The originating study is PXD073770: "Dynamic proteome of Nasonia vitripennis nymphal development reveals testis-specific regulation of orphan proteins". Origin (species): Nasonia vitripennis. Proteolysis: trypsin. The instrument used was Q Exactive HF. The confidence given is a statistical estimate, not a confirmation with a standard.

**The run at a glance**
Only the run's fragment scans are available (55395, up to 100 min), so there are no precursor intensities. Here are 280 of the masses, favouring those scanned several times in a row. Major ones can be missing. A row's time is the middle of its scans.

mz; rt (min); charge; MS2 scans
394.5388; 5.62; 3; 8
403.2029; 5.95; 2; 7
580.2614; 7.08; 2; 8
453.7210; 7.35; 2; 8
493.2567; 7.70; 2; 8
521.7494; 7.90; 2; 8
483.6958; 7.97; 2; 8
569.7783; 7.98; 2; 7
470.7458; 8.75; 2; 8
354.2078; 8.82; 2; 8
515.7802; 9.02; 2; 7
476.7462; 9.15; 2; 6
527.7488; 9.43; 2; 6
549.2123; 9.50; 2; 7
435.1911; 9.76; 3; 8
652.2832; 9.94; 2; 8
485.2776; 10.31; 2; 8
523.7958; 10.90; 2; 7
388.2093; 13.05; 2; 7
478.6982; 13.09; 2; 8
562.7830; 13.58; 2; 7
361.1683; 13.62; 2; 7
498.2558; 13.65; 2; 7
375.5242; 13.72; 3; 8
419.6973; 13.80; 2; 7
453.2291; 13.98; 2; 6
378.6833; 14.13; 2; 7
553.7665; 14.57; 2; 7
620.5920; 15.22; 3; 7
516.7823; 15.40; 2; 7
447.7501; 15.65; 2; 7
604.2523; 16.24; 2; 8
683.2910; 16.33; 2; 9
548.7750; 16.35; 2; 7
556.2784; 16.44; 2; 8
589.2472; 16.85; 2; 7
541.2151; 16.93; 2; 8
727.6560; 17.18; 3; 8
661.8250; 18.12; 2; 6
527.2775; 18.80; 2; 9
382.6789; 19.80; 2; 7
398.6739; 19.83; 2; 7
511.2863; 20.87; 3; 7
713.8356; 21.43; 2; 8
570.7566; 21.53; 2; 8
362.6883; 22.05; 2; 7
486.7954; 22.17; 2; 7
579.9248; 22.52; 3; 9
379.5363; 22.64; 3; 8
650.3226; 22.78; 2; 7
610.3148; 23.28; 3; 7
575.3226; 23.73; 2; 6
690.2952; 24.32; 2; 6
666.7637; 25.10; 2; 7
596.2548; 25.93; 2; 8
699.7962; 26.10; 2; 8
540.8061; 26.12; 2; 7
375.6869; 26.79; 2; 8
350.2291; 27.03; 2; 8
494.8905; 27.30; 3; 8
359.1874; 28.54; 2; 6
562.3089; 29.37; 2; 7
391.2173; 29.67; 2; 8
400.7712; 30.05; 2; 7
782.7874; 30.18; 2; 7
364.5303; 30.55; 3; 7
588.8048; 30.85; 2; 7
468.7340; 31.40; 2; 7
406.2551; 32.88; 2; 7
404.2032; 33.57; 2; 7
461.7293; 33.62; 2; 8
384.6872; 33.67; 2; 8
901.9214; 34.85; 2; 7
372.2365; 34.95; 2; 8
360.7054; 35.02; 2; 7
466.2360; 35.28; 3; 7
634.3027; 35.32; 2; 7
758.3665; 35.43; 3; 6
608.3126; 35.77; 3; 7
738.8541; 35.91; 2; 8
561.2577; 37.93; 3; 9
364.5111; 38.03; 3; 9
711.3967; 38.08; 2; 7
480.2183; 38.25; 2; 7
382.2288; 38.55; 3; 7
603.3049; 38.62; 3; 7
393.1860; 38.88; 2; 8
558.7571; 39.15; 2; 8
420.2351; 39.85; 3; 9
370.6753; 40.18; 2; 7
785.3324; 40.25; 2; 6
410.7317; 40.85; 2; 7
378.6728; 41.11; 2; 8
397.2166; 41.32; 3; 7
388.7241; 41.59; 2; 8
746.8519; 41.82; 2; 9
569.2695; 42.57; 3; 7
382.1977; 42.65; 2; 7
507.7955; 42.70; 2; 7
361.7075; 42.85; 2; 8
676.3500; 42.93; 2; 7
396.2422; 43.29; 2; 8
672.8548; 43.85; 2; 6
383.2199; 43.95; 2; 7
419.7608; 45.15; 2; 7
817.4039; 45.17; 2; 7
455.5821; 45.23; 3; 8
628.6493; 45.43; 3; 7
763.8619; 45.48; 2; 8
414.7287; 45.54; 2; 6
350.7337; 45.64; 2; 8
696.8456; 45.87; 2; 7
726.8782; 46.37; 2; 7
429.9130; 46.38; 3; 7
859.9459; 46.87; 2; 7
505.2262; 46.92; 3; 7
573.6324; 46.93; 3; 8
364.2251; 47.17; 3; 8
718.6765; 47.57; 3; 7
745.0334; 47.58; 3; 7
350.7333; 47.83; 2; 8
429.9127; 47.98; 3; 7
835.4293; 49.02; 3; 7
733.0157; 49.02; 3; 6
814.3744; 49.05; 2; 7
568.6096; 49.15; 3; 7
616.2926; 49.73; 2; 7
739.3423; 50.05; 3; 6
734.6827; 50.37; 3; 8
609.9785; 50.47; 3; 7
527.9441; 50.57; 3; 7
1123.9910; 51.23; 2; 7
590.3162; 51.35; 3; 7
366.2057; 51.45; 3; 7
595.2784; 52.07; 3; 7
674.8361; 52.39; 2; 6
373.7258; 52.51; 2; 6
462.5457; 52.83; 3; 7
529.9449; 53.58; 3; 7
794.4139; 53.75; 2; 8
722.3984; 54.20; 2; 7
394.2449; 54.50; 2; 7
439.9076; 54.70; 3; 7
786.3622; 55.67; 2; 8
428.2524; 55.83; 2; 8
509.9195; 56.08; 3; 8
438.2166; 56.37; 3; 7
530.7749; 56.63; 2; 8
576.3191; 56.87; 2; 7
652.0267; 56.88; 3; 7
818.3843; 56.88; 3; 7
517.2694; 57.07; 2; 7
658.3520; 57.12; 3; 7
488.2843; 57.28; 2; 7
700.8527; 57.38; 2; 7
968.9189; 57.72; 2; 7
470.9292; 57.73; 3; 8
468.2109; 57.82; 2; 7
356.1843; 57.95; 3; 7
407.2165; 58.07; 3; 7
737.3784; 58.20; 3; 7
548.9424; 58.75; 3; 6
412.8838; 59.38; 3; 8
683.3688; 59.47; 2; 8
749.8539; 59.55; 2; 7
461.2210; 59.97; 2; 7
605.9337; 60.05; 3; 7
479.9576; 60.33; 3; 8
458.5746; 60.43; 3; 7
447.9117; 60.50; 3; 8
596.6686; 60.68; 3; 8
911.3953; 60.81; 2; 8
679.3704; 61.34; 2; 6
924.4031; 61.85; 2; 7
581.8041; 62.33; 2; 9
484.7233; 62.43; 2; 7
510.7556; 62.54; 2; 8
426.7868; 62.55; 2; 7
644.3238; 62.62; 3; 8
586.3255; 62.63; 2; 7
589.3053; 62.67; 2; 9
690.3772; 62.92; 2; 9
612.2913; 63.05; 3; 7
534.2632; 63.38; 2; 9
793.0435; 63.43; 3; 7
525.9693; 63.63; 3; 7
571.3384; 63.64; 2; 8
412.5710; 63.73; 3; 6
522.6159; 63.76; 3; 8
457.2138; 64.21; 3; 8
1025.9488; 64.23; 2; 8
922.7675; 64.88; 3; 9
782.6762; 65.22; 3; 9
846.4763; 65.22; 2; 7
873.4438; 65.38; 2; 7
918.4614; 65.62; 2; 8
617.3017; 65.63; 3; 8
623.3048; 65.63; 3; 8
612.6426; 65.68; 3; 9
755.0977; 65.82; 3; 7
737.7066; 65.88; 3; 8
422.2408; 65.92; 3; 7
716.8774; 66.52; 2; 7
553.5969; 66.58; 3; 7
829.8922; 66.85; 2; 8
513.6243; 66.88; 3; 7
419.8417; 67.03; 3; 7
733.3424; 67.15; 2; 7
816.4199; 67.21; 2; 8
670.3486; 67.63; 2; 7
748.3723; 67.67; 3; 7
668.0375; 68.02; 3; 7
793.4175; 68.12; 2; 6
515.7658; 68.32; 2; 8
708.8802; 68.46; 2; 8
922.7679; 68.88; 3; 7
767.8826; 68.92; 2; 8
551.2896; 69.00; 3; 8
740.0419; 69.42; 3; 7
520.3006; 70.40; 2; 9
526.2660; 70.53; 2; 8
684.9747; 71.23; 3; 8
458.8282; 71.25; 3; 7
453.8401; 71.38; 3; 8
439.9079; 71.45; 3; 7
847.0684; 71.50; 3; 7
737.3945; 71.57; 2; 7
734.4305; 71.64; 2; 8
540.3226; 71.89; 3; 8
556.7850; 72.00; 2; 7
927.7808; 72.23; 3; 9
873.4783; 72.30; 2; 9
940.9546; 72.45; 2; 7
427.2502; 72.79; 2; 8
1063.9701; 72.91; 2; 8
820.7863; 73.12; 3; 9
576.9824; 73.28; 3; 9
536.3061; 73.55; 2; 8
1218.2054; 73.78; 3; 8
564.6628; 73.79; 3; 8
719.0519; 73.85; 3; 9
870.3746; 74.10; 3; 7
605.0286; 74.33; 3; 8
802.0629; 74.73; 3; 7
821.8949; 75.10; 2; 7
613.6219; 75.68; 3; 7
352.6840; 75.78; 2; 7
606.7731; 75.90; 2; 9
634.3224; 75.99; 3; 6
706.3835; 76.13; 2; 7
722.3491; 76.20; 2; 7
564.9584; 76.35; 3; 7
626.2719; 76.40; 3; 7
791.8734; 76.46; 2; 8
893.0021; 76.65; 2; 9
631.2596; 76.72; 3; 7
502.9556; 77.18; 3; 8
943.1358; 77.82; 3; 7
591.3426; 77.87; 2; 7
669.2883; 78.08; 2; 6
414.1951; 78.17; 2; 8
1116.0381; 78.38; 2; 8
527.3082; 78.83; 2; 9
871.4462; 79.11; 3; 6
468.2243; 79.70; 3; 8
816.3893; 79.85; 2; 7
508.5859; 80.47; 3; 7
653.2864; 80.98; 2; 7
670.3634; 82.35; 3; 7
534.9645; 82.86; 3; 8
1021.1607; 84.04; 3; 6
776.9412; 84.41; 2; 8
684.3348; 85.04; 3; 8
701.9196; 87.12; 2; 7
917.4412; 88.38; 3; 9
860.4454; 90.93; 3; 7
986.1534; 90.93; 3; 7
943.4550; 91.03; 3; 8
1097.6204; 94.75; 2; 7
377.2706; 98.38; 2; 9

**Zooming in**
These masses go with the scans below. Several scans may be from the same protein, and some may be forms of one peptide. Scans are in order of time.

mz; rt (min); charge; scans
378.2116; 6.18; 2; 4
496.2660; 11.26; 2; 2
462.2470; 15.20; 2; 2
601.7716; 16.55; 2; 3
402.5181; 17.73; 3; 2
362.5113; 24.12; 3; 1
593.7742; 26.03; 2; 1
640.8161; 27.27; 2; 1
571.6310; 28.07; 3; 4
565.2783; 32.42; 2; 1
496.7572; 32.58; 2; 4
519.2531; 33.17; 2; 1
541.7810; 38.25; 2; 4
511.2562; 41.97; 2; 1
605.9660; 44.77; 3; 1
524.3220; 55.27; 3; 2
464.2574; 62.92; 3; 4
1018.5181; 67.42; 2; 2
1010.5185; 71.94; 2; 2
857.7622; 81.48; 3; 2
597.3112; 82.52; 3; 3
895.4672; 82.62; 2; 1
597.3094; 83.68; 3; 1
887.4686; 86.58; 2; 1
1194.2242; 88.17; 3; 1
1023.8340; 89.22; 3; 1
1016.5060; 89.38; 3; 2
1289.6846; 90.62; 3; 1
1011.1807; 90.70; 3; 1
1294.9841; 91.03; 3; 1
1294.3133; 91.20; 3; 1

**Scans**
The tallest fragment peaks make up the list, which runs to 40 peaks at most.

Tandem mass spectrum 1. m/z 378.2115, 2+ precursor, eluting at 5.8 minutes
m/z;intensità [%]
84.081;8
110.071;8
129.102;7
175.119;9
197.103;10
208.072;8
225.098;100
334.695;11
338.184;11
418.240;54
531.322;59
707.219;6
Peptide candidates:
- SHITAAR (0.98)
Marked peaks:
- 110.07: imm(H)
- 175.12: y1
- 197.10: a2
- 225.10: b2
- 334.70: y6++
- 338.18: b3
- 418.24: y4
- 531.32: y5

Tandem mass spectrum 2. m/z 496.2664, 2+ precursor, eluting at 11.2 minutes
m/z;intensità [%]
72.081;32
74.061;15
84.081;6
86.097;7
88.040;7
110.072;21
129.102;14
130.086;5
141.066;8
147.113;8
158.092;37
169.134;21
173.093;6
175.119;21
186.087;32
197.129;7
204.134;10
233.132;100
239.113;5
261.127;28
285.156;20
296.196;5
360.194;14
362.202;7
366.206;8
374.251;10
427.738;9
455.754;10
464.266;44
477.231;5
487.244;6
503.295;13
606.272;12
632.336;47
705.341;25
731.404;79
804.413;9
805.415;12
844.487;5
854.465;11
Peptide candidates:
- M[Oxidation]IVEEAKR (0.99)
Marked peaks:
- 72.08: imm(V)
- 84.08: imm(K-NH3)
- 86.10: imm(L/I)
- 158.09: y1-NH3
- 175.12: y1
- 197.13: b2-CH4SO
- 233.13: a2
- 261.13: b2
- 296.20: b3-CH4SO
- 360.19: b3
- 366.21: y6++
- 374.25: y3
- 464.27: precursor-CH4SO++
- 503.30: y4
- 632.34: y5
- 731.40: y6
- 844.49: y7
Likely also present: NAVVEDSQK/2 at m/z 495.25, with y1 147.11, b2 186.09, b3 285.16, y3 362.20, y4 477.23, y5 606.27, y6 705.34, y7 804.41

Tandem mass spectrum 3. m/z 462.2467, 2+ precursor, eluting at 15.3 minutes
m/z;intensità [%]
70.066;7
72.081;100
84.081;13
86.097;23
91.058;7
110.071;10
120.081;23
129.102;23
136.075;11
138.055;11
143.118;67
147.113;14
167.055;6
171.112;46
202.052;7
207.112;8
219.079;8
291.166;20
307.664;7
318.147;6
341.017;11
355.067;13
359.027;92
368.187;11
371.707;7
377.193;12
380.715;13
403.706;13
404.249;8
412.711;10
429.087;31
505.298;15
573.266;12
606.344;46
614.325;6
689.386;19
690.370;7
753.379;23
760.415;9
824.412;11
Peptide candidates:
- VAM[Oxidation]TTLGSK (0.99)
Marked peaks:
- 72.08: imm(V)
- 84.08: imm(K-NH3)
- 86.10: imm(L/I)
- 129.10: y1-H2O
- 143.12: a2
- 147.11: y1
- 171.11: b2
- 219.08: int. AM[Oxidation]
- 291.17: y3
- 318.15: b3
- 368.19: y7-H2O++
- 377.19: y7++
- 380.72: y8-CH4SO++
- 403.71: y8-H2O++
- 404.25: y4
- 412.71: y8++
- 505.30: y5
- 606.34: y6
- 753.38: y7
- 760.42: y8-CH4SO
- 824.41: y8

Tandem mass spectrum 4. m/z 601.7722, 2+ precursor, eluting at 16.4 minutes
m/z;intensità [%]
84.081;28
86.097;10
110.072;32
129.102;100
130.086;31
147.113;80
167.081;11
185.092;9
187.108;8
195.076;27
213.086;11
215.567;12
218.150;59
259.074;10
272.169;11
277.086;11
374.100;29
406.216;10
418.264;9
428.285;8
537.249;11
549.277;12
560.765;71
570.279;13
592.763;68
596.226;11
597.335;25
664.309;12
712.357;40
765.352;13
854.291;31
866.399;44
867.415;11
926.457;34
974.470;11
Peptide candidates:
- EM[Oxidation]DVDHEIAK (0.99)
Marked peaks:
- 84.08: imm(K-NH3)
- 86.10: imm(L/I)
- 110.07: imm(H)
- 129.10: y1-H2O
- 130.09: y1-NH3
- 147.11: y1
- 213.09: b2-CH4SO
- 218.15: y2
- 259.07: b2-H2O
- 277.09: b2
- 374.10: b3-H2O
- 406.22: y7++
- 537.25: y9++
- 592.76: precursor-H2O++
- 597.34: y5
- 712.36: y6
- 854.29: b7-H2O
- 926.46: y8

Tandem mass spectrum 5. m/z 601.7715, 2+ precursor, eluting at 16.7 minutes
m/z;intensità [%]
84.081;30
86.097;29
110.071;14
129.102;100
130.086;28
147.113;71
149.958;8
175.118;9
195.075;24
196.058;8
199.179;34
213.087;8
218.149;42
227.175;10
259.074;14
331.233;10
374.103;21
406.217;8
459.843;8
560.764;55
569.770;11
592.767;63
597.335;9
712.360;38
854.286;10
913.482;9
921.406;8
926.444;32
Same precursor as scan 4 and at about the same time. The peaks in common include that scan's y1, y2, y5, y6, y7++ and y8.
Peptide candidates:
- EM[Oxidation]DVDHEIAK (0.99)
Marked peaks:
- 84.08: imm(K-NH3)
- 86.10: imm(L/I)
- 110.07: imm(H)
- 129.10: y1-H2O
- 130.09: y1-NH3
- 147.11: y1
- 213.09: b2-CH4SO
- 218.15: y2
- 259.07: b2-H2O
- 331.23: y3
- 374.10: b3-H2O
- 406.22: y7++
- 569.77: precursor-CH4SO++
- 592.77: precursor-H2O++
- 597.34: y5
- 712.36: y6
- 854.29: b7-H2O
- 926.44: y8

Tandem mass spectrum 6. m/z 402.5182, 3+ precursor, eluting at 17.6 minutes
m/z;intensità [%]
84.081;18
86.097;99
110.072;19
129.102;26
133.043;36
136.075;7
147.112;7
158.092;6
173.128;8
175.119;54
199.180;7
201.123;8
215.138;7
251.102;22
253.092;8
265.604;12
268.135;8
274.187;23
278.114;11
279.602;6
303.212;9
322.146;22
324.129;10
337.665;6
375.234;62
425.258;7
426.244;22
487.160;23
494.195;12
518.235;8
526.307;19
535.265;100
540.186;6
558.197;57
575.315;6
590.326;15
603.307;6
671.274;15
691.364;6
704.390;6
Peptide candidates:
- SM[Oxidation]HDALC[Carbamidomethyl]TVR (0.99)
Marked peaks:
- 86.10: imm(L/I)
- 110.07: imm(H)
- 133.04: imm(C(cam))
- 158.09: y1-NH3
- 173.13: int. TV-CO
- 175.12: y1
- 201.12: int. TV
- 253.09: int. HD
- 268.14: y4++
- 274.19: y2
- 279.60: b5++
- 324.13: int. HDA
- 375.23: y3
- 487.16: b4
- 494.20: b5-CH4SO
- 518.24: y4-NH3
- 535.27: y4
- 540.19: b5-H2O
- 558.20: b5
- 671.27: b6

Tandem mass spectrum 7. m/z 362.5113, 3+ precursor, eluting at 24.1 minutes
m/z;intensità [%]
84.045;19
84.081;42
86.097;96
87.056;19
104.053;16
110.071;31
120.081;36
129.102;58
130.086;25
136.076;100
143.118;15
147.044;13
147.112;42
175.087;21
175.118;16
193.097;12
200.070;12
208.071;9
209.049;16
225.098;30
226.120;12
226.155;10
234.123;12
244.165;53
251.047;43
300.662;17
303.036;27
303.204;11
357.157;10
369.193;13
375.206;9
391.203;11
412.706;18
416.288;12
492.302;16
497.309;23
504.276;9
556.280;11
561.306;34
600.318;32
Peptide candidates:
- NFSHPQMPK (0.99)
Marked peaks:
- 84.05: imm(Q-NH3)
- 84.08: imm(K-NH3)
- 87.06: a1
- 104.05: imm(M)
- 110.07: imm(H)
- 120.08: imm(F)
- 129.10: y1-H2O
- 130.09: y1-NH3
- 147.11: y1
- 226.16: y2-H2O
- 234.12: a2
- 244.17: y2
- 300.66: y5++
- 357.16: int. PQM
- 369.19: y6++
- 375.21: y3
- 412.71: y7++
- 600.32: y5

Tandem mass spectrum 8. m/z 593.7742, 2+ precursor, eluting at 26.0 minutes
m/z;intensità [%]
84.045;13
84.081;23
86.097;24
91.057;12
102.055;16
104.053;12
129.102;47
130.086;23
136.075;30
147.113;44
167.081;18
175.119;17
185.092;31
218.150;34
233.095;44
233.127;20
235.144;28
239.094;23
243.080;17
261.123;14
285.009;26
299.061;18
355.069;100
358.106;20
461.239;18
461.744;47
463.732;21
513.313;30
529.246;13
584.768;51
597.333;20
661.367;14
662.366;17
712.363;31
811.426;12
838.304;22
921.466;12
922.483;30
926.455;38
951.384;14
Relative to scan 5, the neutral mass is about 15.99 Da lighter. Shared peaks include that scan's y1, y2, y5, y6 and y8.
Peptide candidates:
- EMDVDHEIAK (0.99)
Marked peaks:
- 84.05: imm(E-H2O)
- 84.08: imm(K-NH3)
- 86.10: imm(L/I)
- 102.06: a1
- 104.05: imm(M)
- 129.10: y1-H2O
- 130.09: y1-NH3
- 147.11: y1
- 218.15: y2
- 233.10: a2
- 243.08: b2-H2O
- 358.11: b3-H2O
- 463.73: y8++
- 529.25: y9++
- 584.77: precursor-H2O++
- 597.33: y5
- 712.36: y6
- 811.43: y7
- 838.30: b7-H2O
- 926.46: y8
- 951.38: b8-H2O

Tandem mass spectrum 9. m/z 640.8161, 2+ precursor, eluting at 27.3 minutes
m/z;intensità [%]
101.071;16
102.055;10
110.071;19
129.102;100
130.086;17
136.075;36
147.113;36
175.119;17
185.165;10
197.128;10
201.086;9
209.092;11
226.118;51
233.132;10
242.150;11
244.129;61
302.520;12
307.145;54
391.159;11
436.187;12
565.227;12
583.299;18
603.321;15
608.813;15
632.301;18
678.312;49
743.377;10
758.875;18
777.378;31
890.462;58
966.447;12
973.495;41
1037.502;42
Peptide candidates:
- DKM[Oxidation]LVIEEC[Carbamidomethyl]K (0.99)
Marked peaks:
- 102.06: imm(E)
- 129.10: y1-H2O
- 130.09: y1-NH3
- 147.11: y1
- 226.12: b2-H2O
- 244.13: b2
- 307.15: y2
- 391.16: b3
- 436.19: y3
- 565.23: y4
- 583.30: y9++
- 603.32: b5
- 608.81: precursor-CH4SO++
- 632.30: precursor-NH3++
- 678.31: y5
- 777.38: y6
- 890.46: y7
- 973.50: y8-CH4SO
- 1037.50: y8

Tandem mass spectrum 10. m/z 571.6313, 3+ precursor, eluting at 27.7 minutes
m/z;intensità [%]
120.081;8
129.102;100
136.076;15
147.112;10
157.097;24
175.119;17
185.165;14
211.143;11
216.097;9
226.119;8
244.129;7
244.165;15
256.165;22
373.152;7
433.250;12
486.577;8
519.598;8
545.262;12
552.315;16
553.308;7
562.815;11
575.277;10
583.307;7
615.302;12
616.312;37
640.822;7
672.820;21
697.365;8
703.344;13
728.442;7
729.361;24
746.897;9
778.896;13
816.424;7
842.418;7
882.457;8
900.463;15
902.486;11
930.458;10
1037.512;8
Peptide candidates:
- GVVIDKNFSHPQM[Oxidation]PK (0.98)
Marked peaks:
- 120.08: imm(F)
- 129.10: a2
- 147.11: y1
- 157.10: b2
- 226.12: int. PQ
- 244.13: int. DK
- 244.17: y2
- 256.17: b3
- 373.15: int. PQM[Oxidation]
- 486.58: y12+++
- 519.60: y13+++
- 552.32: y5-CH4SO
- 583.31: y10-CH4SO++
- 615.30: y10++
- 616.31: y5
- 640.82: y11-CH4SO++
- 672.82: y11++
- 697.37: y12-CH4SO++
- 729.36: y12++
- 746.90: y13-CH4SO++
- 778.90: y13++
- 1037.51: y9-CH4SO

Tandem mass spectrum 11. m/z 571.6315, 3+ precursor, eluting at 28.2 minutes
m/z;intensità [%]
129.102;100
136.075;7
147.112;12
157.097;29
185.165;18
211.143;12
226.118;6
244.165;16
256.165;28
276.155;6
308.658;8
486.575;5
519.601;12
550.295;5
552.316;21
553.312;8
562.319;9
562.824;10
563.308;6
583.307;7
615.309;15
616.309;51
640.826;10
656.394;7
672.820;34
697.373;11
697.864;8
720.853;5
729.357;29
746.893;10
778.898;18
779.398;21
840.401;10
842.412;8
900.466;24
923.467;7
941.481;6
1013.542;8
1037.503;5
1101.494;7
Same precursor as scan 10 and at about the same time. Recurring here: that scan's y2, y5, y10++, y11++, y12++, y12+++, y13++ and y13+++.
Peptide candidates:
- GVVIDKNFSHPQM[Oxidation]PK (0.99)
Marked peaks:
- 129.10: a2
- 147.11: y1
- 157.10: b2
- 226.12: int. PQ
- 244.17: y2
- 256.17: b3
- 308.66: y5++
- 486.58: y12+++
- 519.60: y13+++
- 550.30: precursor-CH4SO+++
- 552.32: y5-CH4SO
- 583.31: y10-CH4SO++
- 615.31: y10++
- 616.31: y5
- 640.83: y11-CH4SO++
- 672.82: y11++
- 720.85: y12-NH3++
- 729.36: y12++
- 746.89: y13-CH4SO++
- 778.90: y13++
- 779.40: y13++ M+1
- 840.40: y7
- 923.47: y8-CH4SO

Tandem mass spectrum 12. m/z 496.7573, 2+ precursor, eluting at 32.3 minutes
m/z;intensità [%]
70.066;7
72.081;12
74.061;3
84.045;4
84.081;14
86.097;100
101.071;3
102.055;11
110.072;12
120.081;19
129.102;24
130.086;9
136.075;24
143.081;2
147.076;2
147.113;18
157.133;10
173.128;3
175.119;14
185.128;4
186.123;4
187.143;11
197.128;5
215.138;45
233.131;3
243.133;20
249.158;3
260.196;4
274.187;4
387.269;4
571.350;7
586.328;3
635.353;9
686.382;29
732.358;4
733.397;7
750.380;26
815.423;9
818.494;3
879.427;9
Peptide candidates:
- LEDTM[Oxidation]LVR (0.99)
Marked peaks:
- 72.08: imm(V)
- 74.06: imm(T)
- 84.05: imm(E-H2O)
- 86.10: imm(L/I)
- 102.06: imm(E)
- 175.12: y1
- 215.14: a2
- 243.13: b2
- 274.19: y2
- 387.27: y3
- 635.35: y5
- 686.38: y6-CH4SO
- 750.38: y6
- 815.42: y7-CH4SO
- 879.43: y7

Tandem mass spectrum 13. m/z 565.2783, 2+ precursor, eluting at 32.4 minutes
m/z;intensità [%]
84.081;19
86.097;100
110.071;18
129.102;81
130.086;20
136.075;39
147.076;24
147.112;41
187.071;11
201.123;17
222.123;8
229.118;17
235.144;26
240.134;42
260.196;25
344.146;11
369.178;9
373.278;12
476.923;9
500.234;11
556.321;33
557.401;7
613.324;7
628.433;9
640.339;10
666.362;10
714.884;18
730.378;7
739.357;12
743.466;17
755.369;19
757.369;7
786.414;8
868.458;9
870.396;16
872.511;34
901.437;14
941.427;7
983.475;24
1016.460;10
Peptide candidates:
- IDDIRSPADAG (0.99)
Marked peaks:
- 86.10: imm(L/I)
- 147.08: y2
- 201.12: a2
- 229.12: b2
- 344.15: b3
- 613.32: b5
- 786.41: y8
- 868.46: b8
- 901.44: y9
- 983.48: b9
- 1016.46: y10

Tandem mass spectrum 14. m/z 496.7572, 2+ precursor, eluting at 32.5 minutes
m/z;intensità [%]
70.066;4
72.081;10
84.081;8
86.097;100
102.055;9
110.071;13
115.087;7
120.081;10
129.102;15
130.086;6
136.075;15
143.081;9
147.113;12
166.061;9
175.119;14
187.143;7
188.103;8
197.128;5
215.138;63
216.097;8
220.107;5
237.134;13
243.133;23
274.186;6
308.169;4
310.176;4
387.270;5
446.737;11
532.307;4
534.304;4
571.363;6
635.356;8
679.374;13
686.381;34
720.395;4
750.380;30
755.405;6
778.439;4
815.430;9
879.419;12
Same precursor as scan 12 and at about the same time. Recurring here: scan 12's b2, y1, y2, y3, y5, y6 and y7.
Peptide candidates:
- LEDTM[Oxidation]LVR (0.99)
Marked peaks:
- 72.08: imm(V)
- 86.10: imm(L/I)
- 102.06: imm(E)
- 175.12: y1
- 215.14: a2
- 243.13: b2
- 274.19: y2
- 387.27: y3
- 534.30: y4
- 635.36: y5
- 686.38: y6-CH4SO
- 750.38: y6
- 879.42: y7

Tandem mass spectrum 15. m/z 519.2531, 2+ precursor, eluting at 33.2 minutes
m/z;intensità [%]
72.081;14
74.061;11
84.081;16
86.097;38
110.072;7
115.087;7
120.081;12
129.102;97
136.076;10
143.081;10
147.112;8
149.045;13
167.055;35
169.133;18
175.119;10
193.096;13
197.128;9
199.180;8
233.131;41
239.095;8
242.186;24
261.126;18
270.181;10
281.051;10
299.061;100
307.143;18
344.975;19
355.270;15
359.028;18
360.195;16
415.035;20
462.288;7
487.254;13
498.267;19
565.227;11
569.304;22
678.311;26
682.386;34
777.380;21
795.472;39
Compared with scan 9, the neutral mass is about 243.13 Da lighter. Recurring here: scan 9's y1, y2, y4, y5 and y6. Moved by the same mass: scan 9's b5 to 360.20 (b3 here).
Peptide candidates:
- M[Oxidation]LVIEEC[Carbamidomethyl]K (0.99)
Marked peaks:
- 72.08: imm(V)
- 84.08: imm(K-NH3)
- 86.10: imm(L/I)
- 129.10: y1-H2O
- 147.11: y1
- 197.13: b2-CH4SO
- 233.13: a2
- 261.13: b2
- 307.14: y2
- 360.20: b3
- 487.25: precursor-CH4SO++
- 565.23: y4
- 678.31: y5
- 777.38: y6
Likely also present: IKIIAPPER/2 at m/z 518.83, with y1 175.12, b2 242.19, b3 355.27, y4 498.27, y5 569.30, y6 682.39, y7 795.47

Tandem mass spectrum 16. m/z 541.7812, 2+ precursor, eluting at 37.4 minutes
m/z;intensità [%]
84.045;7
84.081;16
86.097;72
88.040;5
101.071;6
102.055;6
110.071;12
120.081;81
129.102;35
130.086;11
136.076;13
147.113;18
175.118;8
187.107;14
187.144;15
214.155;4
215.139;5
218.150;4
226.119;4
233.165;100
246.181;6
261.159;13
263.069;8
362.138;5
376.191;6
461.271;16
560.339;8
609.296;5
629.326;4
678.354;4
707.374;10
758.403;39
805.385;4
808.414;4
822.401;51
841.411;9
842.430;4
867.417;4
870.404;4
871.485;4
Peptide candidates:
- FIDM[Oxidation]VSQVK (0.99)
Marked peaks:
- 84.05: imm(Q-NH3)
- 84.08: imm(K-NH3)
- 86.10: imm(L/I)
- 88.04: imm(D)
- 101.07: imm(Q)
- 120.08: imm(F)
- 129.10: y1-H2O
- 130.09: y1-NH3
- 147.11: y1
- 187.11: int. VS
- 233.17: a2
- 246.18: y2
- 261.16: b2
- 263.07: int. DM[Oxidation]
- 362.14: int. DM[Oxidation]V
- 461.27: y4
- 560.34: y5
- 707.37: y6
- 758.40: y7-CH4SO
- 822.40: y7
- 871.49: y8-CH4SO

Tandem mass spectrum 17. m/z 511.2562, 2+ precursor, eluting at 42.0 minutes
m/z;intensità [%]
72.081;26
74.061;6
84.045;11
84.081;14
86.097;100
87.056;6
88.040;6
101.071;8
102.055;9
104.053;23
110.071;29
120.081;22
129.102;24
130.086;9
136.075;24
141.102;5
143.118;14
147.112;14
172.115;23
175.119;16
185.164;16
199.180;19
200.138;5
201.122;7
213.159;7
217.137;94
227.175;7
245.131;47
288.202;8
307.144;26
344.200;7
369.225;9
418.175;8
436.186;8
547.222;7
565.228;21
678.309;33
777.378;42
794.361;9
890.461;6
Relative to scan 15, this peptide measures about 15.99 Da lighter. Shared peaks include that scan's y1, y2, y4, y5 and y6. Moved by the same mass: scan 15's b2 to 245.13, b3 to 344.20.
Peptide candidates:
- MLVIEEC[Carbamidomethyl]K (0.99)
Marked peaks:
- 72.08: imm(V)
- 84.05: imm(E-H2O)
- 84.08: imm(K-NH3)
- 86.10: imm(L/I)
- 102.06: imm(E)
- 104.05: imm(M)
- 129.10: y1-H2O
- 130.09: y1-NH3
- 147.11: y1
- 185.16: int. LV-CO
- 213.16: int. LV
- 217.14: a2
- 245.13: b2
- 307.14: y2
- 344.20: b3
- 418.18: y3-H2O
- 436.19: y3
- 547.22: y4-H2O
- 565.23: y4
- 678.31: y5
- 777.38: y6
- 890.46: y7

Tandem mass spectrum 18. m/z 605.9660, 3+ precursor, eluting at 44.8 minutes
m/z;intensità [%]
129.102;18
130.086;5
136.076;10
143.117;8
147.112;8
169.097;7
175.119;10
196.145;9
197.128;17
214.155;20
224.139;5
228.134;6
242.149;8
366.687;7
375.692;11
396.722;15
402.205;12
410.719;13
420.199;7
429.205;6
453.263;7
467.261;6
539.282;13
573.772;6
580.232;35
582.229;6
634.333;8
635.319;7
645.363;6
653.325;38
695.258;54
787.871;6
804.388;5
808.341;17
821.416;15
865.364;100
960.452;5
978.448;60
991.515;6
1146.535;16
Peptide candidates:
- QLADKNPALGIDC[Carbamidomethyl]MNR (0.99)
Marked peaks:
- 169.10: int. PA
- 175.12: y1
- 214.16: a2
- 224.14: b2-H2O
- 242.15: b2
- 375.69: b7-NH3++
- 410.72: b8-H2O++
- 420.20: y3
- 429.21: int. ADKN
- 467.26: b9-H2O++
- 539.28: b5-NH3
- 573.77: y10++
- 580.23: y4
- 653.33: b6-NH3
- 695.26: y5
- 787.87: y14++
- 808.34: y6
- 821.42: b8-NH3
- 865.36: y7
- 978.45: y8
- 991.52: b10-NH3
- 1146.54: y10

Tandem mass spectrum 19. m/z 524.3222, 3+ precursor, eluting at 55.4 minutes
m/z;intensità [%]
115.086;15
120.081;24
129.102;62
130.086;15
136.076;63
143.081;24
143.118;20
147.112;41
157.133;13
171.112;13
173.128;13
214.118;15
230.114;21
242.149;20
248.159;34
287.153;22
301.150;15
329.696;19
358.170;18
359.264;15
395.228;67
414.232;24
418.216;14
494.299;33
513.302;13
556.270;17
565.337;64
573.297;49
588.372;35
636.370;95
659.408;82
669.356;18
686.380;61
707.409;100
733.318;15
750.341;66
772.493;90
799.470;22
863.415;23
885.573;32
Peptide candidates:
- SKTQQILLATQLVK (0.99)
Marked peaks:
- 129.10: y1-H2O
- 130.09: y1-NH3
- 147.11: y1
- 214.12: b4-H2O++
- 287.15: b5++
- 301.15: int. ATQ
- 358.17: int. TQQ
- 359.26: y3
- 414.23: int. LATQ
- 556.27: b5-NH3
- 573.30: b5
- 588.37: y5
- 659.41: y6
- 669.36: b6-NH3
- 686.38: b6
- 772.49: y7
- 799.47: b7
- 885.57: y8

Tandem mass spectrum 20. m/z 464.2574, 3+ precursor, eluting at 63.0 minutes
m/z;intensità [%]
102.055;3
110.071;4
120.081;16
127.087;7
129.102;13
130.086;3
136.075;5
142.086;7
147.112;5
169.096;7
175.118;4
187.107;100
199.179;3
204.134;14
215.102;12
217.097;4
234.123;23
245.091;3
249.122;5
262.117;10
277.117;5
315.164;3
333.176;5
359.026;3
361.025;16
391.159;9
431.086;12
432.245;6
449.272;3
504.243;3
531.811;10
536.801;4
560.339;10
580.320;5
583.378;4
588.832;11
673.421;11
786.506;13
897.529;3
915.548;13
Peptide candidates:
- DVNFELIKVEGK (0.99)
Marked peaks:
- 102.06: imm(E)
- 120.08: imm(F)
- 129.10: y1-H2O
- 130.09: y1-NH3
- 147.11: y1
- 187.11: a2
- 204.13: y2
- 215.10: b2
- 234.12: int. NF-CO
- 249.12: int. FE-CO
- 262.12: int. NF
- 277.12: int. FE
- 315.16: y3-H2O
- 333.18: y3
- 391.16: int. NFE
- 432.25: y4
- 449.27: y8-H2O++
- 504.24: int. NFEL
- 531.81: y9++
- 560.34: y5
- 580.32: y10-NH3++
- 588.83: y10++
- 673.42: y6
- 786.51: y7
- 897.53: y8-H2O
- 915.55: y8

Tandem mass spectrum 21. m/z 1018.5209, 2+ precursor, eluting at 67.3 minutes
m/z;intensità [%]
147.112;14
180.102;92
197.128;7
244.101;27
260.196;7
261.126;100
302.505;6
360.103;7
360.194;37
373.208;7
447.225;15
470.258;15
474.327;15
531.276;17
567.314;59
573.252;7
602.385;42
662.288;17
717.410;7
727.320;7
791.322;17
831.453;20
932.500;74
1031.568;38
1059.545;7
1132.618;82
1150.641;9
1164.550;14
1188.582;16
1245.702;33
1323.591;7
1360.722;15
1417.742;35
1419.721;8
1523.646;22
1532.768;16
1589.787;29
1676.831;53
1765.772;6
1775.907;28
Peptide candidates:
- LM[Oxidation]VSGDGDITVTNDGATILK (0.90)
Marked peaks:
- 147.11: y1
- 197.13: b2-CH4SO
- 260.20: y2
- 261.13: b2
- 360.19: b3
- 447.23: b4
- 474.33: y4
- 602.39: y6
- 717.41: y7
- 727.32: b8-CH4SO
- 791.32: b8
- 831.45: y8
- 932.50: y9
- 1031.57: y10
- 1132.62: y11
- 1245.70: y12
- 1360.72: y13
- 1417.74: y14
- 1532.77: y15
- 1589.79: y16
- 1676.83: y17
- 1775.91: y18

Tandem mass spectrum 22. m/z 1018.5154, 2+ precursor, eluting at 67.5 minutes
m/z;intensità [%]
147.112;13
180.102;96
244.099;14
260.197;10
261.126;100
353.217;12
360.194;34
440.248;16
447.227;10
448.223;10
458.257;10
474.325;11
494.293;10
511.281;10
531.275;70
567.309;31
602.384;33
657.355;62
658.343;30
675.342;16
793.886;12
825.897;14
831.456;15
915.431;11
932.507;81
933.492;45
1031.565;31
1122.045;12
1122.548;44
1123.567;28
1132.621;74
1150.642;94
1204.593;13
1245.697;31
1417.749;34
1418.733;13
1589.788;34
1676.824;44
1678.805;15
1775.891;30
Same precursor as scan 21 and at about the same time. Shared peaks include that scan's y9, y10, y11, y12, y14, y16, y17 and y18.
Peptide candidates:
- LM[Oxidation]VSGDGDITVTNDGATILK (0.99)
Marked peaks:
- 147.11: y1
- 260.20: y2
- 261.13: b2
- 360.19: b3
- 440.25: b5-CH4SO
- 447.23: b4
- 474.33: y4
- 602.38: y6
- 831.46: y8
- 932.51: y9
- 1031.57: y10
- 1132.62: y11
- 1245.70: y12
- 1417.75: y14
- 1589.79: y16
- 1676.82: y17
- 1775.89: y18

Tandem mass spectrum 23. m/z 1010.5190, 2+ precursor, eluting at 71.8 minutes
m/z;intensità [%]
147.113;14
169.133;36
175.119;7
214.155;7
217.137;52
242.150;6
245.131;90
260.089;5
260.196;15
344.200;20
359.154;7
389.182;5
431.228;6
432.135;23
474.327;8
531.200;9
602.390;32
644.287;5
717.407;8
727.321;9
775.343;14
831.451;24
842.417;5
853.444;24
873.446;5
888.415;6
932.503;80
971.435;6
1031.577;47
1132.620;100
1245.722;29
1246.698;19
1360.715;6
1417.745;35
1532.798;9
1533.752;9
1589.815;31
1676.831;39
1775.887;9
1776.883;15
Against scan 22, this peptide measures about 15.99 Da lighter. The peaks in common include that scan's y9, y10, y11, y12, y14, y16, y17 and y18. Shifted by that mass: that scan's b2 to 245.13, b3 to 344.20, b4 to 431.23.
Peptide candidates:
- LMVSGDGDITVTNDGATILK (0.99)
Marked peaks:
- 147.11: y1
- 217.14: a2
- 245.13: b2
- 260.09: int. SGD
- 260.20: y2
- 344.20: b3
- 359.15: int. VSGD
- 431.23: b4
- 474.33: y4
- 602.39: y6
- 717.41: y7
- 775.34: b8
- 831.45: y8
- 888.42: b9
- 932.50: y9
- 971.44: b10-H2O
- 1031.58: y10
- 1132.62: y11
- 1245.72: y12
- 1360.72: y13
- 1417.75: y14
- 1532.80: y15
- 1589.82: y16
- 1676.83: y17
- 1775.89: y18
- 1776.88: y18 M+1

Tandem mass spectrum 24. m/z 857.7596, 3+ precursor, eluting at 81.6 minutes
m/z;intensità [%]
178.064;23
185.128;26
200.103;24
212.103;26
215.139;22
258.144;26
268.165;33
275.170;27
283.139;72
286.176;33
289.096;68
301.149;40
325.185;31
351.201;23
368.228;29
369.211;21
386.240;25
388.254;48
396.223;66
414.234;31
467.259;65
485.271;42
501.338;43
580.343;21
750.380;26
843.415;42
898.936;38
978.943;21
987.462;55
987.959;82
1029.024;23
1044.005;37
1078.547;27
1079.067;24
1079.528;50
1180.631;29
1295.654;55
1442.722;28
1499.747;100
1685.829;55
Peptide candidates:
- AGATLAIC[Carbamidomethyl]QWGFDDEANHLLLQK (0.99)
Marked peaks:
- 185.13: int. LA
- 200.10: b3
- 215.14: int. TL
- 258.14: y2-NH3
- 268.17: int. ATL-H2O
- 275.17: y2
- 283.14: b4-H2O
- 286.18: int. ATL
- 289.10: int. C[Carbamidomethyl]Q
- 301.15: b4
- 386.24: a5
- 388.25: y3
- 396.22: b5-H2O
- 414.23: b5
- 467.26: b6-H2O
- 485.27: b6
- 501.34: y4
- 580.34: b7-H2O
- 750.38: y13++
- 843.42: y14++
- 898.94: y15-NH3++
- 978.94: y16-NH3++
- 987.46: y16++
- 987.96: y16++ M+1
- 1044.01: y17++
- 1079.53: y18++
- 1180.63: y10
- 1295.65: y11
- 1442.72: y12
- 1499.75: y13
- 1685.83: y14

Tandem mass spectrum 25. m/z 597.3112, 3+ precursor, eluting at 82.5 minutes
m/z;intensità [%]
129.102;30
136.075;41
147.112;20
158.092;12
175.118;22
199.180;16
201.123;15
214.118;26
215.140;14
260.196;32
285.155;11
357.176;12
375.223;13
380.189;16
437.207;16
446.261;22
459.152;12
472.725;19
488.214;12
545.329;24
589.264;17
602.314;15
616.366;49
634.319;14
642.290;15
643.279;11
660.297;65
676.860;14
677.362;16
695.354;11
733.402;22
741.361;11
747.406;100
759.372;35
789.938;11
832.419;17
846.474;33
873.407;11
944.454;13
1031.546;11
Peptide candidates:
- QM[Oxidation]AEIAVNAVMAVADLK (0.99)
Marked peaks:
- 129.10: y1-H2O
- 147.11: y1
- 214.12: int. VN
- 260.20: y2
- 285.16: int. AVN
- 357.18: int. AVAD
- 375.22: y3
- 446.26: y4
- 459.15: b4-NH3
- 545.33: y5
- 589.26: b5
- 616.37: y6
- 642.29: b6-H2O
- 643.28: b6-NH3
- 660.30: b6
- 741.36: b7-H2O
- 747.41: y7
- 759.37: b7
- 846.47: y8
- 873.41: b8
- 944.45: b9
- 1031.55: y10

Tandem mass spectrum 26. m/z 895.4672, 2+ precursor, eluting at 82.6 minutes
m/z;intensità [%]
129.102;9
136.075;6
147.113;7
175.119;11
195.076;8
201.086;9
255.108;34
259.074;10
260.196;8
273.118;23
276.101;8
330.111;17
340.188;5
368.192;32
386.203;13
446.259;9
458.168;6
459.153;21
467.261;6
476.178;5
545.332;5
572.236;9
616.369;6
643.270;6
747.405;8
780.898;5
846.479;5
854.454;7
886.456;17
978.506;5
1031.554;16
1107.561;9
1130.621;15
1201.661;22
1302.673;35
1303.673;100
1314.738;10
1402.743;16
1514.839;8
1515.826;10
The same neutral mass as scan 25, in a different charge state and at about the same time. Shared peaks include scan 25's y1, y2, y4, y5, y6, y7, y8 and y10.
Peptide candidates:
- QM[Oxidation]AEIAVNAVMAVADLK (0.99)
Marked peaks:
- 129.10: y1-H2O
- 147.11: y1
- 259.07: b2-NH3
- 260.20: y2
- 276.10: b2
- 330.11: b3-NH3
- 446.26: y4
- 458.17: b4-H2O
- 459.15: b4-NH3
- 476.18: b4
- 545.33: y5
- 572.24: b5-NH3
- 616.37: y6
- 643.27: b6-NH3
- 747.41: y7
- 846.48: y8
- 886.46: precursor-H2O++
- 1031.55: y10
- 1130.62: y11
- 1201.66: y12
- 1314.74: y13
- 1514.84: y15

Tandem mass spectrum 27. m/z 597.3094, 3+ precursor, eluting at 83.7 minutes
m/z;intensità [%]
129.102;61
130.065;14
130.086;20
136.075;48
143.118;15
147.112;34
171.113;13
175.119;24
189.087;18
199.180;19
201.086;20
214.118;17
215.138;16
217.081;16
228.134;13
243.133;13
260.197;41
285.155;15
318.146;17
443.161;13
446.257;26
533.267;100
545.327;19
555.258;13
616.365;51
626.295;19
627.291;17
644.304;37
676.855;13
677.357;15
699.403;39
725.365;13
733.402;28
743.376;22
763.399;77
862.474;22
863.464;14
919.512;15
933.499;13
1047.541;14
Same precursor as scan 25. A modification may sit on another residue here, which would move the fragments between the two sites. Shared peaks include that scan's y1, y2, y4, y5 and y6.
Peptide candidates:
- QMAEIAVNAVM[Oxidation]AVADLK (0.99)
Marked peaks:
- 129.10: y1-H2O
- 130.09: y1-NH3
- 143.12: int. AV-CO
- 147.11: y1
- 171.11: int. AV
- 201.09: int. AE
- 214.12: int. VN
- 215.14: int. EI-CO
- 243.13: int. EI
- 260.20: y2
- 285.16: int. AVN
- 318.15: int. AVM[Oxidation]
- 443.16: b4-NH3
- 446.26: y4
- 545.33: y5
- 555.26: b5-H2O
- 616.37: y6
- 626.30: b6-H2O
- 627.29: b6-NH3
- 644.30: b6
- 699.40: y7-CH4SO
- 725.37: b7-H2O
- 743.38: b7
- 763.40: y7
- 862.47: y8
- 933.50: y9
- 1047.54: y10

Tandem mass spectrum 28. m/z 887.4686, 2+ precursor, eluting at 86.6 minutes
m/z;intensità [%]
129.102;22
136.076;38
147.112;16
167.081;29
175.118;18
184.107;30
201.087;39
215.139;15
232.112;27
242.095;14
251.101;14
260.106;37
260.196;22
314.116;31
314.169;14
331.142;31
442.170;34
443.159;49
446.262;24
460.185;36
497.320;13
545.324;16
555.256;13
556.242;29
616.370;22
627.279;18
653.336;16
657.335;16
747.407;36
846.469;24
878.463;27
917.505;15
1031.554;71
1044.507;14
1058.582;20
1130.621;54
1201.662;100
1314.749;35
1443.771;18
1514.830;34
Relative to scan 27, this peptide measures about 15.98 Da lighter. The peaks in common include scan 27's y1, y2, y4, y5 and y6. Shifted by that mass: scan 27's y7 to 747.41, y9 to 917.51, y10 to 1031.55.
Peptide candidates:
- QMAEIAVNAVMAVADLK (0.99)
Marked peaks:
- 129.10: y1-H2O
- 147.11: y1
- 201.09: int. AE
- 232.11: a2
- 242.10: b2-H2O
- 260.11: b2
- 260.20: y2
- 314.12: b3-NH3
- 314.17: int. AEI
- 331.14: b3
- 442.17: b4-H2O
- 443.16: b4-NH3
- 446.26: y4
- 460.19: b4
- 545.32: y5
- 555.26: b5-H2O
- 556.24: b5-NH3
- 616.37: y6
- 627.28: b6-NH3
- 747.41: y7
- 846.47: y8
- 878.46: precursor-H2O++
- 917.51: y9
- 1031.55: y10
- 1130.62: y11
- 1201.66: y12
- 1314.75: y13
- 1443.77: y14
- 1514.83: y15

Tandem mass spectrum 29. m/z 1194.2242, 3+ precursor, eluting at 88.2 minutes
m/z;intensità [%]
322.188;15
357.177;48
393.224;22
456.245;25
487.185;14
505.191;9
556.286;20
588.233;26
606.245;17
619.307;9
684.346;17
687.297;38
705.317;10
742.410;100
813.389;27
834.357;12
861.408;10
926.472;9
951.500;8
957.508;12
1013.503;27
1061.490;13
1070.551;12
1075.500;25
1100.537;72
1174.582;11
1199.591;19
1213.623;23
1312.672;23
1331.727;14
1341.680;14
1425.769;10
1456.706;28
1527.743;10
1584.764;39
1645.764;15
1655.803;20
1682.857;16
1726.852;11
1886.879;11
Peptide candidates:
- DQIVYGGGAAEISC[Carbamidomethyl]SLAC[Carbamidomethyl]AAGADQISSLEQYAFR at M+2 (0.99)
Marked peaks:
- 322.19: y2
- 357.18: b3
- 393.22: y3
- 456.25: b4
- 556.29: y4
- 619.31: b5
- 684.35: y5
- 813.39: y6
- 861.41: b9
- 926.47: y7
- 1013.50: y8
- 1061.49: b11
- 1100.54: y9
- 1174.58: b12
- 1213.62: y10
- 1341.68: y11
- 1456.71: y12
- 1527.74: y13
- 1584.76: y14
- 1655.80: y15
- 1726.85: y16
- 1886.88: y17

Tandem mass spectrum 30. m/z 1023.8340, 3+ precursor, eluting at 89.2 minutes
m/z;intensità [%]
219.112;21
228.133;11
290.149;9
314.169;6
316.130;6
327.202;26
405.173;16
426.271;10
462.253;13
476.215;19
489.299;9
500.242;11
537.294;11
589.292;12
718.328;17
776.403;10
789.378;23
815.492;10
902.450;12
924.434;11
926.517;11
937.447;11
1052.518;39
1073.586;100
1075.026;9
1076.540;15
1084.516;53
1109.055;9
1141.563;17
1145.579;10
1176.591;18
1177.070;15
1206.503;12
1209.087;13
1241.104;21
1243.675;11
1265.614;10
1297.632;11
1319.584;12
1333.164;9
Peptide candidates:
- AFADALEAIPM[Oxidation]ALAENC[Carbamidomethyl]GLPSINSLSEVK with a sodium ion in place of a proton (+21.982 Da) (unlocalised) (0.40)
- anything else (0.60)
Marked peaks:
- 219.11: b2
- 228.13: int. IN
- 290.15: b3
- 314.17: int. ALE
- 316.13: int. PM[Oxidation]A
- 405.17: b4
- 462.25: y4
- 476.22: b5
- 537.29: y10++
- 589.29: b6
- 718.33: b7
- 776.40: y7
- 789.38: b8
- 902.45: b9
- 1052.52: y20-CH4SO++
- 1073.59: y10
- 1084.52: y20++
- 1176.59: y22++
- 1241.10: y23++
- 1243.68: y12
- 1297.63: y24++
- 1333.16: y25++

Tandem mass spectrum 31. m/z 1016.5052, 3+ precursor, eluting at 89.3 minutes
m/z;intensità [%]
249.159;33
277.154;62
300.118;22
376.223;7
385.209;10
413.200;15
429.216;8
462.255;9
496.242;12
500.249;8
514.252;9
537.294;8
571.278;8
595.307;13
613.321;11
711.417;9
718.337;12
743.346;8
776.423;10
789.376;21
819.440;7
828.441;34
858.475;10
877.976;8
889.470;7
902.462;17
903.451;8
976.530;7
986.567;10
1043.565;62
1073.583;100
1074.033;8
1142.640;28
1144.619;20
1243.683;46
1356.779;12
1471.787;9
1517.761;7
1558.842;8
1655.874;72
Peptide candidates:
- AFADALEAIPM[Oxidation]ALAENC[Carbamidomethyl]GLPSINSLSEVK (0.90)
Marked peaks:
- 385.21: int. ALEA
- 429.22: int. AIPM[Oxidation]
- 462.26: y4
- 537.29: y10++
- 718.34: b7
- 789.38: b8
- 902.46: b9
- 976.53: y9
- 1073.58: y10
- 1243.68: y12
- 1517.76: y14

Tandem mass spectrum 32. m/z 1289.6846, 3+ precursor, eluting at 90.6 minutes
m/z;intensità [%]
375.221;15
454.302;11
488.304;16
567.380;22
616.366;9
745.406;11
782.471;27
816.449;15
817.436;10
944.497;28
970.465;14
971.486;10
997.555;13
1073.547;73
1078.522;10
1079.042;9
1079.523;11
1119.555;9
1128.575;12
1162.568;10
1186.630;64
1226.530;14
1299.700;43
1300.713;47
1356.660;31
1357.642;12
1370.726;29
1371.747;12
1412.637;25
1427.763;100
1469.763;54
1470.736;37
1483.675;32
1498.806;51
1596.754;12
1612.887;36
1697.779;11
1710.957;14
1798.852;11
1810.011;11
Peptide candidates:
- LLVQLSQSQDDEIGDGTTGVVVLAGALLEQAEQLLDK at M+1 (0.98)
Marked peaks:
- 375.22: y3
- 454.30: b4
- 488.30: y4
- 567.38: b5
- 616.37: y5
- 745.41: y6
- 782.47: b7
- 816.45: y7
- 944.50: y8
- 997.56: b9
- 1073.55: y9
- 1186.63: y10
- 1299.70: y11
- 1300.71: y11 M+1
- 1356.66: b12
- 1370.73: y12
- 1427.76: y13
- 1469.76: b13
- 1498.81: y14
- 1710.96: y16
- 1810.01: y17

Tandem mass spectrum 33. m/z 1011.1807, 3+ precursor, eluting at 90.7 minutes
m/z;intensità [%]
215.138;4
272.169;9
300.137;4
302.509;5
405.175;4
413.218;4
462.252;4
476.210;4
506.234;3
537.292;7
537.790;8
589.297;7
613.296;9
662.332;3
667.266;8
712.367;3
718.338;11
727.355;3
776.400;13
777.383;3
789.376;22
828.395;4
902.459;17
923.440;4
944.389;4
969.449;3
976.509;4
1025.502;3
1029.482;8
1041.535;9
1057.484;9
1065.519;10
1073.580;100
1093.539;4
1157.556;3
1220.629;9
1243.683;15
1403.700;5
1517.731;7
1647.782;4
Compared with scan 31, this peptide measures about 15.97 Da lighter. Recurring here: scan 31's b7, b8, b9, y4, y10, y10++ and y12.
Peptide candidates:
- AFADALEAIPMALAENC[Carbamidomethyl]GLPSINSLSEVK (0.90)
Marked peaks:
- 300.14: int. PMA
- 405.18: b4
- 413.22: int. AIPM
- 462.25: y4
- 476.21: b5
- 537.29: y10++
- 537.79: y10++ M+1
- 589.30: b6
- 613.30: int. PMALAE
- 718.34: b7
- 776.40: y7
- 789.38: b8
- 902.46: b9
- 1065.52: y20++
- 1073.58: y10
- 1243.68: y12
- 1403.70: y13

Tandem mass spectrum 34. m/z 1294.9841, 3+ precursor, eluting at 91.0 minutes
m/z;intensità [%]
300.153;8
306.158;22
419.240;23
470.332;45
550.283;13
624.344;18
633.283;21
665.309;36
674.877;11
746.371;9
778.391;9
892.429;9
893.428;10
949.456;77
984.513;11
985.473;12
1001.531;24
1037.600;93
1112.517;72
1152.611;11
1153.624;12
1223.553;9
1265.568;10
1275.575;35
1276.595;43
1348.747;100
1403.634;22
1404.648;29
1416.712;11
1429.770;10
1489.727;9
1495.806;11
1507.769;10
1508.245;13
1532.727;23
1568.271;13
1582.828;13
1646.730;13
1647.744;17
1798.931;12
Peptide candidates:
- IADGFELAAQC[Carbamidomethyl]AIDHLN[Deamidated]EISESFPVDPNNLEPLIK at M+2 (0.50)
- IADGFELAAQC[Carbamidomethyl]AIDHLNEISESFPVDPNNLEPLIK at M+3 (0.25)
- IADGFELAAQ[Deamidated]C[Carbamidomethyl]AIDHLNEISESFPVDPNNLEPLIK at M+2 (0.15)
Marked peaks (top candidate):
- 300.15: b3
- 470.33: y4
- 633.28: b6
- 674.88: y12++
- 746.37: b7
- 1037.60: y9
- 1152.61: y10
- 1153.62: y10 M+1
- 1348.75: y12
- 1495.81: y13
- 1532.73: y27++
- 1568.27: y28++
- 1582.83: y14
- 1798.93: y16

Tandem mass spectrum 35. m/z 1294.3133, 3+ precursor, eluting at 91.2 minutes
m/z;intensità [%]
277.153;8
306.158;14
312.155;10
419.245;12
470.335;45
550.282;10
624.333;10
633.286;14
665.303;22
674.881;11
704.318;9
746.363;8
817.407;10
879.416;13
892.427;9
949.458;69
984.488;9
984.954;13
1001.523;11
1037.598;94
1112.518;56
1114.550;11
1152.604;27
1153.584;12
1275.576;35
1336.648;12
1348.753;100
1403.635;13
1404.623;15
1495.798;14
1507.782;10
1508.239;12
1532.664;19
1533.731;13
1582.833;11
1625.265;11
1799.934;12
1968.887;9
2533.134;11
Peptide candidates:
- IADGFELAAQC[Carbamidomethyl]AIDHLNEISESFPVDPNNLEPLIK at M+1 (0.90)
Marked peaks:
- 312.16: int. PVD
- 470.34: y4
- 633.29: b6
- 674.88: y12++
- 746.36: b7
- 817.41: b8
- 984.95: b18++
- 1037.60: y9
- 1152.60: y10
- 1348.75: y12
- 1495.80: y13
- 1582.83: y14
- 1968.89: b18

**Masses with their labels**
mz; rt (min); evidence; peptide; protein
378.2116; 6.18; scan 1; SHITAAR; T-complex protein 1 subunit epsilon (A0A7M7G6V9)
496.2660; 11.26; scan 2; M[Oxidation]IVEEAKR; T-complex protein 1 subunit epsilon (A0A7M7G6V9)
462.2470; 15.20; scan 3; VAM[Oxidation]TTLGSK; T-complex protein 1 subunit epsilon (A0A7M7G6V9)
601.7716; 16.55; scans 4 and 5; EM[Oxidation]DVDHEIAK; T-complex protein 1 subunit epsilon (A0A7M7G6V9)
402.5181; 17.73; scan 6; SM[Oxidation]HDALC[Carbamidomethyl]TVR; T-complex protein 1 subunit epsilon (A0A7M7G6V9)
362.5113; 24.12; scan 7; NFSHPQMPK; T-complex protein 1 subunit epsilon (A0A7M7G6V9)
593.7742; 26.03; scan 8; EMDVDHEIAK; T-complex protein 1 subunit epsilon (A0A7M7G6V9)
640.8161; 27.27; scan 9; DKM[Oxidation]LVIEEC[Carbamidomethyl]K; T-complex protein 1 subunit epsilon (A0A7M7G6V9)
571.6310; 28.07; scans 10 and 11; GVVIDKNFSHPQM[Oxidation]PK; T-complex protein 1 subunit epsilon (A0A7M7G6V9)
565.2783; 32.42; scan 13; IDDIRSPADAG; T-complex protein 1 subunit epsilon (A0A7M7G6V9)
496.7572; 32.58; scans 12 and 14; LEDTM[Oxidation]LVR; T-complex protein 1 subunit epsilon (A0A7M7G6V9)
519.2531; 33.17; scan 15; M[Oxidation]LVIEEC[Carbamidomethyl]K; T-complex protein 1 subunit epsilon (A0A7M7G6V9)
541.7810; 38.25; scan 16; FIDM[Oxidation]VSQVK; T-complex protein 1 subunit epsilon (A0A7M7G6V9)
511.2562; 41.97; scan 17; MLVIEEC[Carbamidomethyl]K; T-complex protein 1 subunit epsilon (A0A7M7G6V9)
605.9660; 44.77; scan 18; QLADKNPALGIDC[Carbamidomethyl]MNR; T-complex protein 1 subunit epsilon (A0A7M7G6V9)
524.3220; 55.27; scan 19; SKTQQILLATQLVK; T-complex protein 1 subunit epsilon (A0A7M7G6V9)
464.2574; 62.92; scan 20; DVNFELIKVEGK; T-complex protein 1 subunit epsilon (A0A7M7G6V9)
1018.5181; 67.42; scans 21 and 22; LM[Oxidation]VSGDGDITVTNDGATILK; T-complex protein 1 subunit epsilon (A0A7M7G6V9)
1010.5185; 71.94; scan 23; LMVSGDGDITVTNDGATILK; T-complex protein 1 subunit epsilon (A0A7M7G6V9)
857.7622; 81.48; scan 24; AGATLAIC[Carbamidomethyl]QWGFDDEANHLLLQK; T-complex protein 1 subunit epsilon (A0A7M7G6V9)
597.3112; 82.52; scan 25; QM[Oxidation]AEIAVNAVMAVADLK; T-complex protein 1 subunit epsilon (A0A7M7G6V9)
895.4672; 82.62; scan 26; QM[Oxidation]AEIAVNAVMAVADLK; T-complex protein 1 subunit epsilon (A0A7M7G6V9)
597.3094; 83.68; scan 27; QMAEIAVNAVM[Oxidation]AVADLK; T-complex protein 1 subunit epsilon (A0A7M7G6V9)
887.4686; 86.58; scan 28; QMAEIAVNAVMAVADLK; T-complex protein 1 subunit epsilon (A0A7M7G6V9)
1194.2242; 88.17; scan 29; DQIVYGGGAAEISC[Carbamidomethyl]SLAC[Carbamidomethyl]AAGADQISSLEQYAFR at M+2; T-complex protein 1 subunit epsilon (A0A7M7G6V9)
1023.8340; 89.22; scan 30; AFADALEAIPM[Oxidation]ALAENC[Carbamidomethyl]GLPSINSLSEVK with a sodium ion in place of a proton (+21.982 Da) (unlocalised) (only a guess); T-complex protein 1 subunit epsilon (A0A7M7G6V9), if the peptide is right
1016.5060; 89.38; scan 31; AFADALEAIPM[Oxidation]ALAENC[Carbamidomethyl]GLPSINSLSEVK; T-complex protein 1 subunit epsilon (A0A7M7G6V9)
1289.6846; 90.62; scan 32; LLVQLSQSQDDEIGDGTTGVVVLAGALLEQAEQLLDK at M+1; T-complex protein 1 subunit epsilon (A0A7M7G6V9)
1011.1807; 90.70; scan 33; AFADALEAIPMALAENC[Carbamidomethyl]GLPSINSLSEVK; T-complex protein 1 subunit epsilon (A0A7M7G6V9)
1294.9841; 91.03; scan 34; IADGFELAAQC[Carbamidomethyl]AIDHLN[Deamidated]EISESFPVDPNNLEPLIK at M+2 (uncertain); T-complex protein 1 subunit epsilon (A0A7M7G6V9)
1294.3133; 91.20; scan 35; IADGFELAAQC[Carbamidomethyl]AIDHLNEISESFPVDPNNLEPLIK at M+1; T-complex protein 1 subunit epsilon (A0A7M7G6V9)

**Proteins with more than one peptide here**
- Scans 1, 2, 3, 4, 5, 6, 7, 8, 9, 10, 11, 12, 13, 14, 15, 16, 17, 18, 19, 20, 21, 22, 23, 24, 25, 26, 27, 28, 29, 31, 32, 33, 34 and 35: 22 peptides of T-complex protein 1 subunit epsilon (100115898, A0A7M7G6V9). These scans cover residues 37-43, 61-127, 134-177, 185-201, 204-215, 220-242, 286-294, 296-318, 370-379, 394-411, 417-479, 482-497, 513-526 and 531-541 of its 542 residues. Scan 30 may belong here too.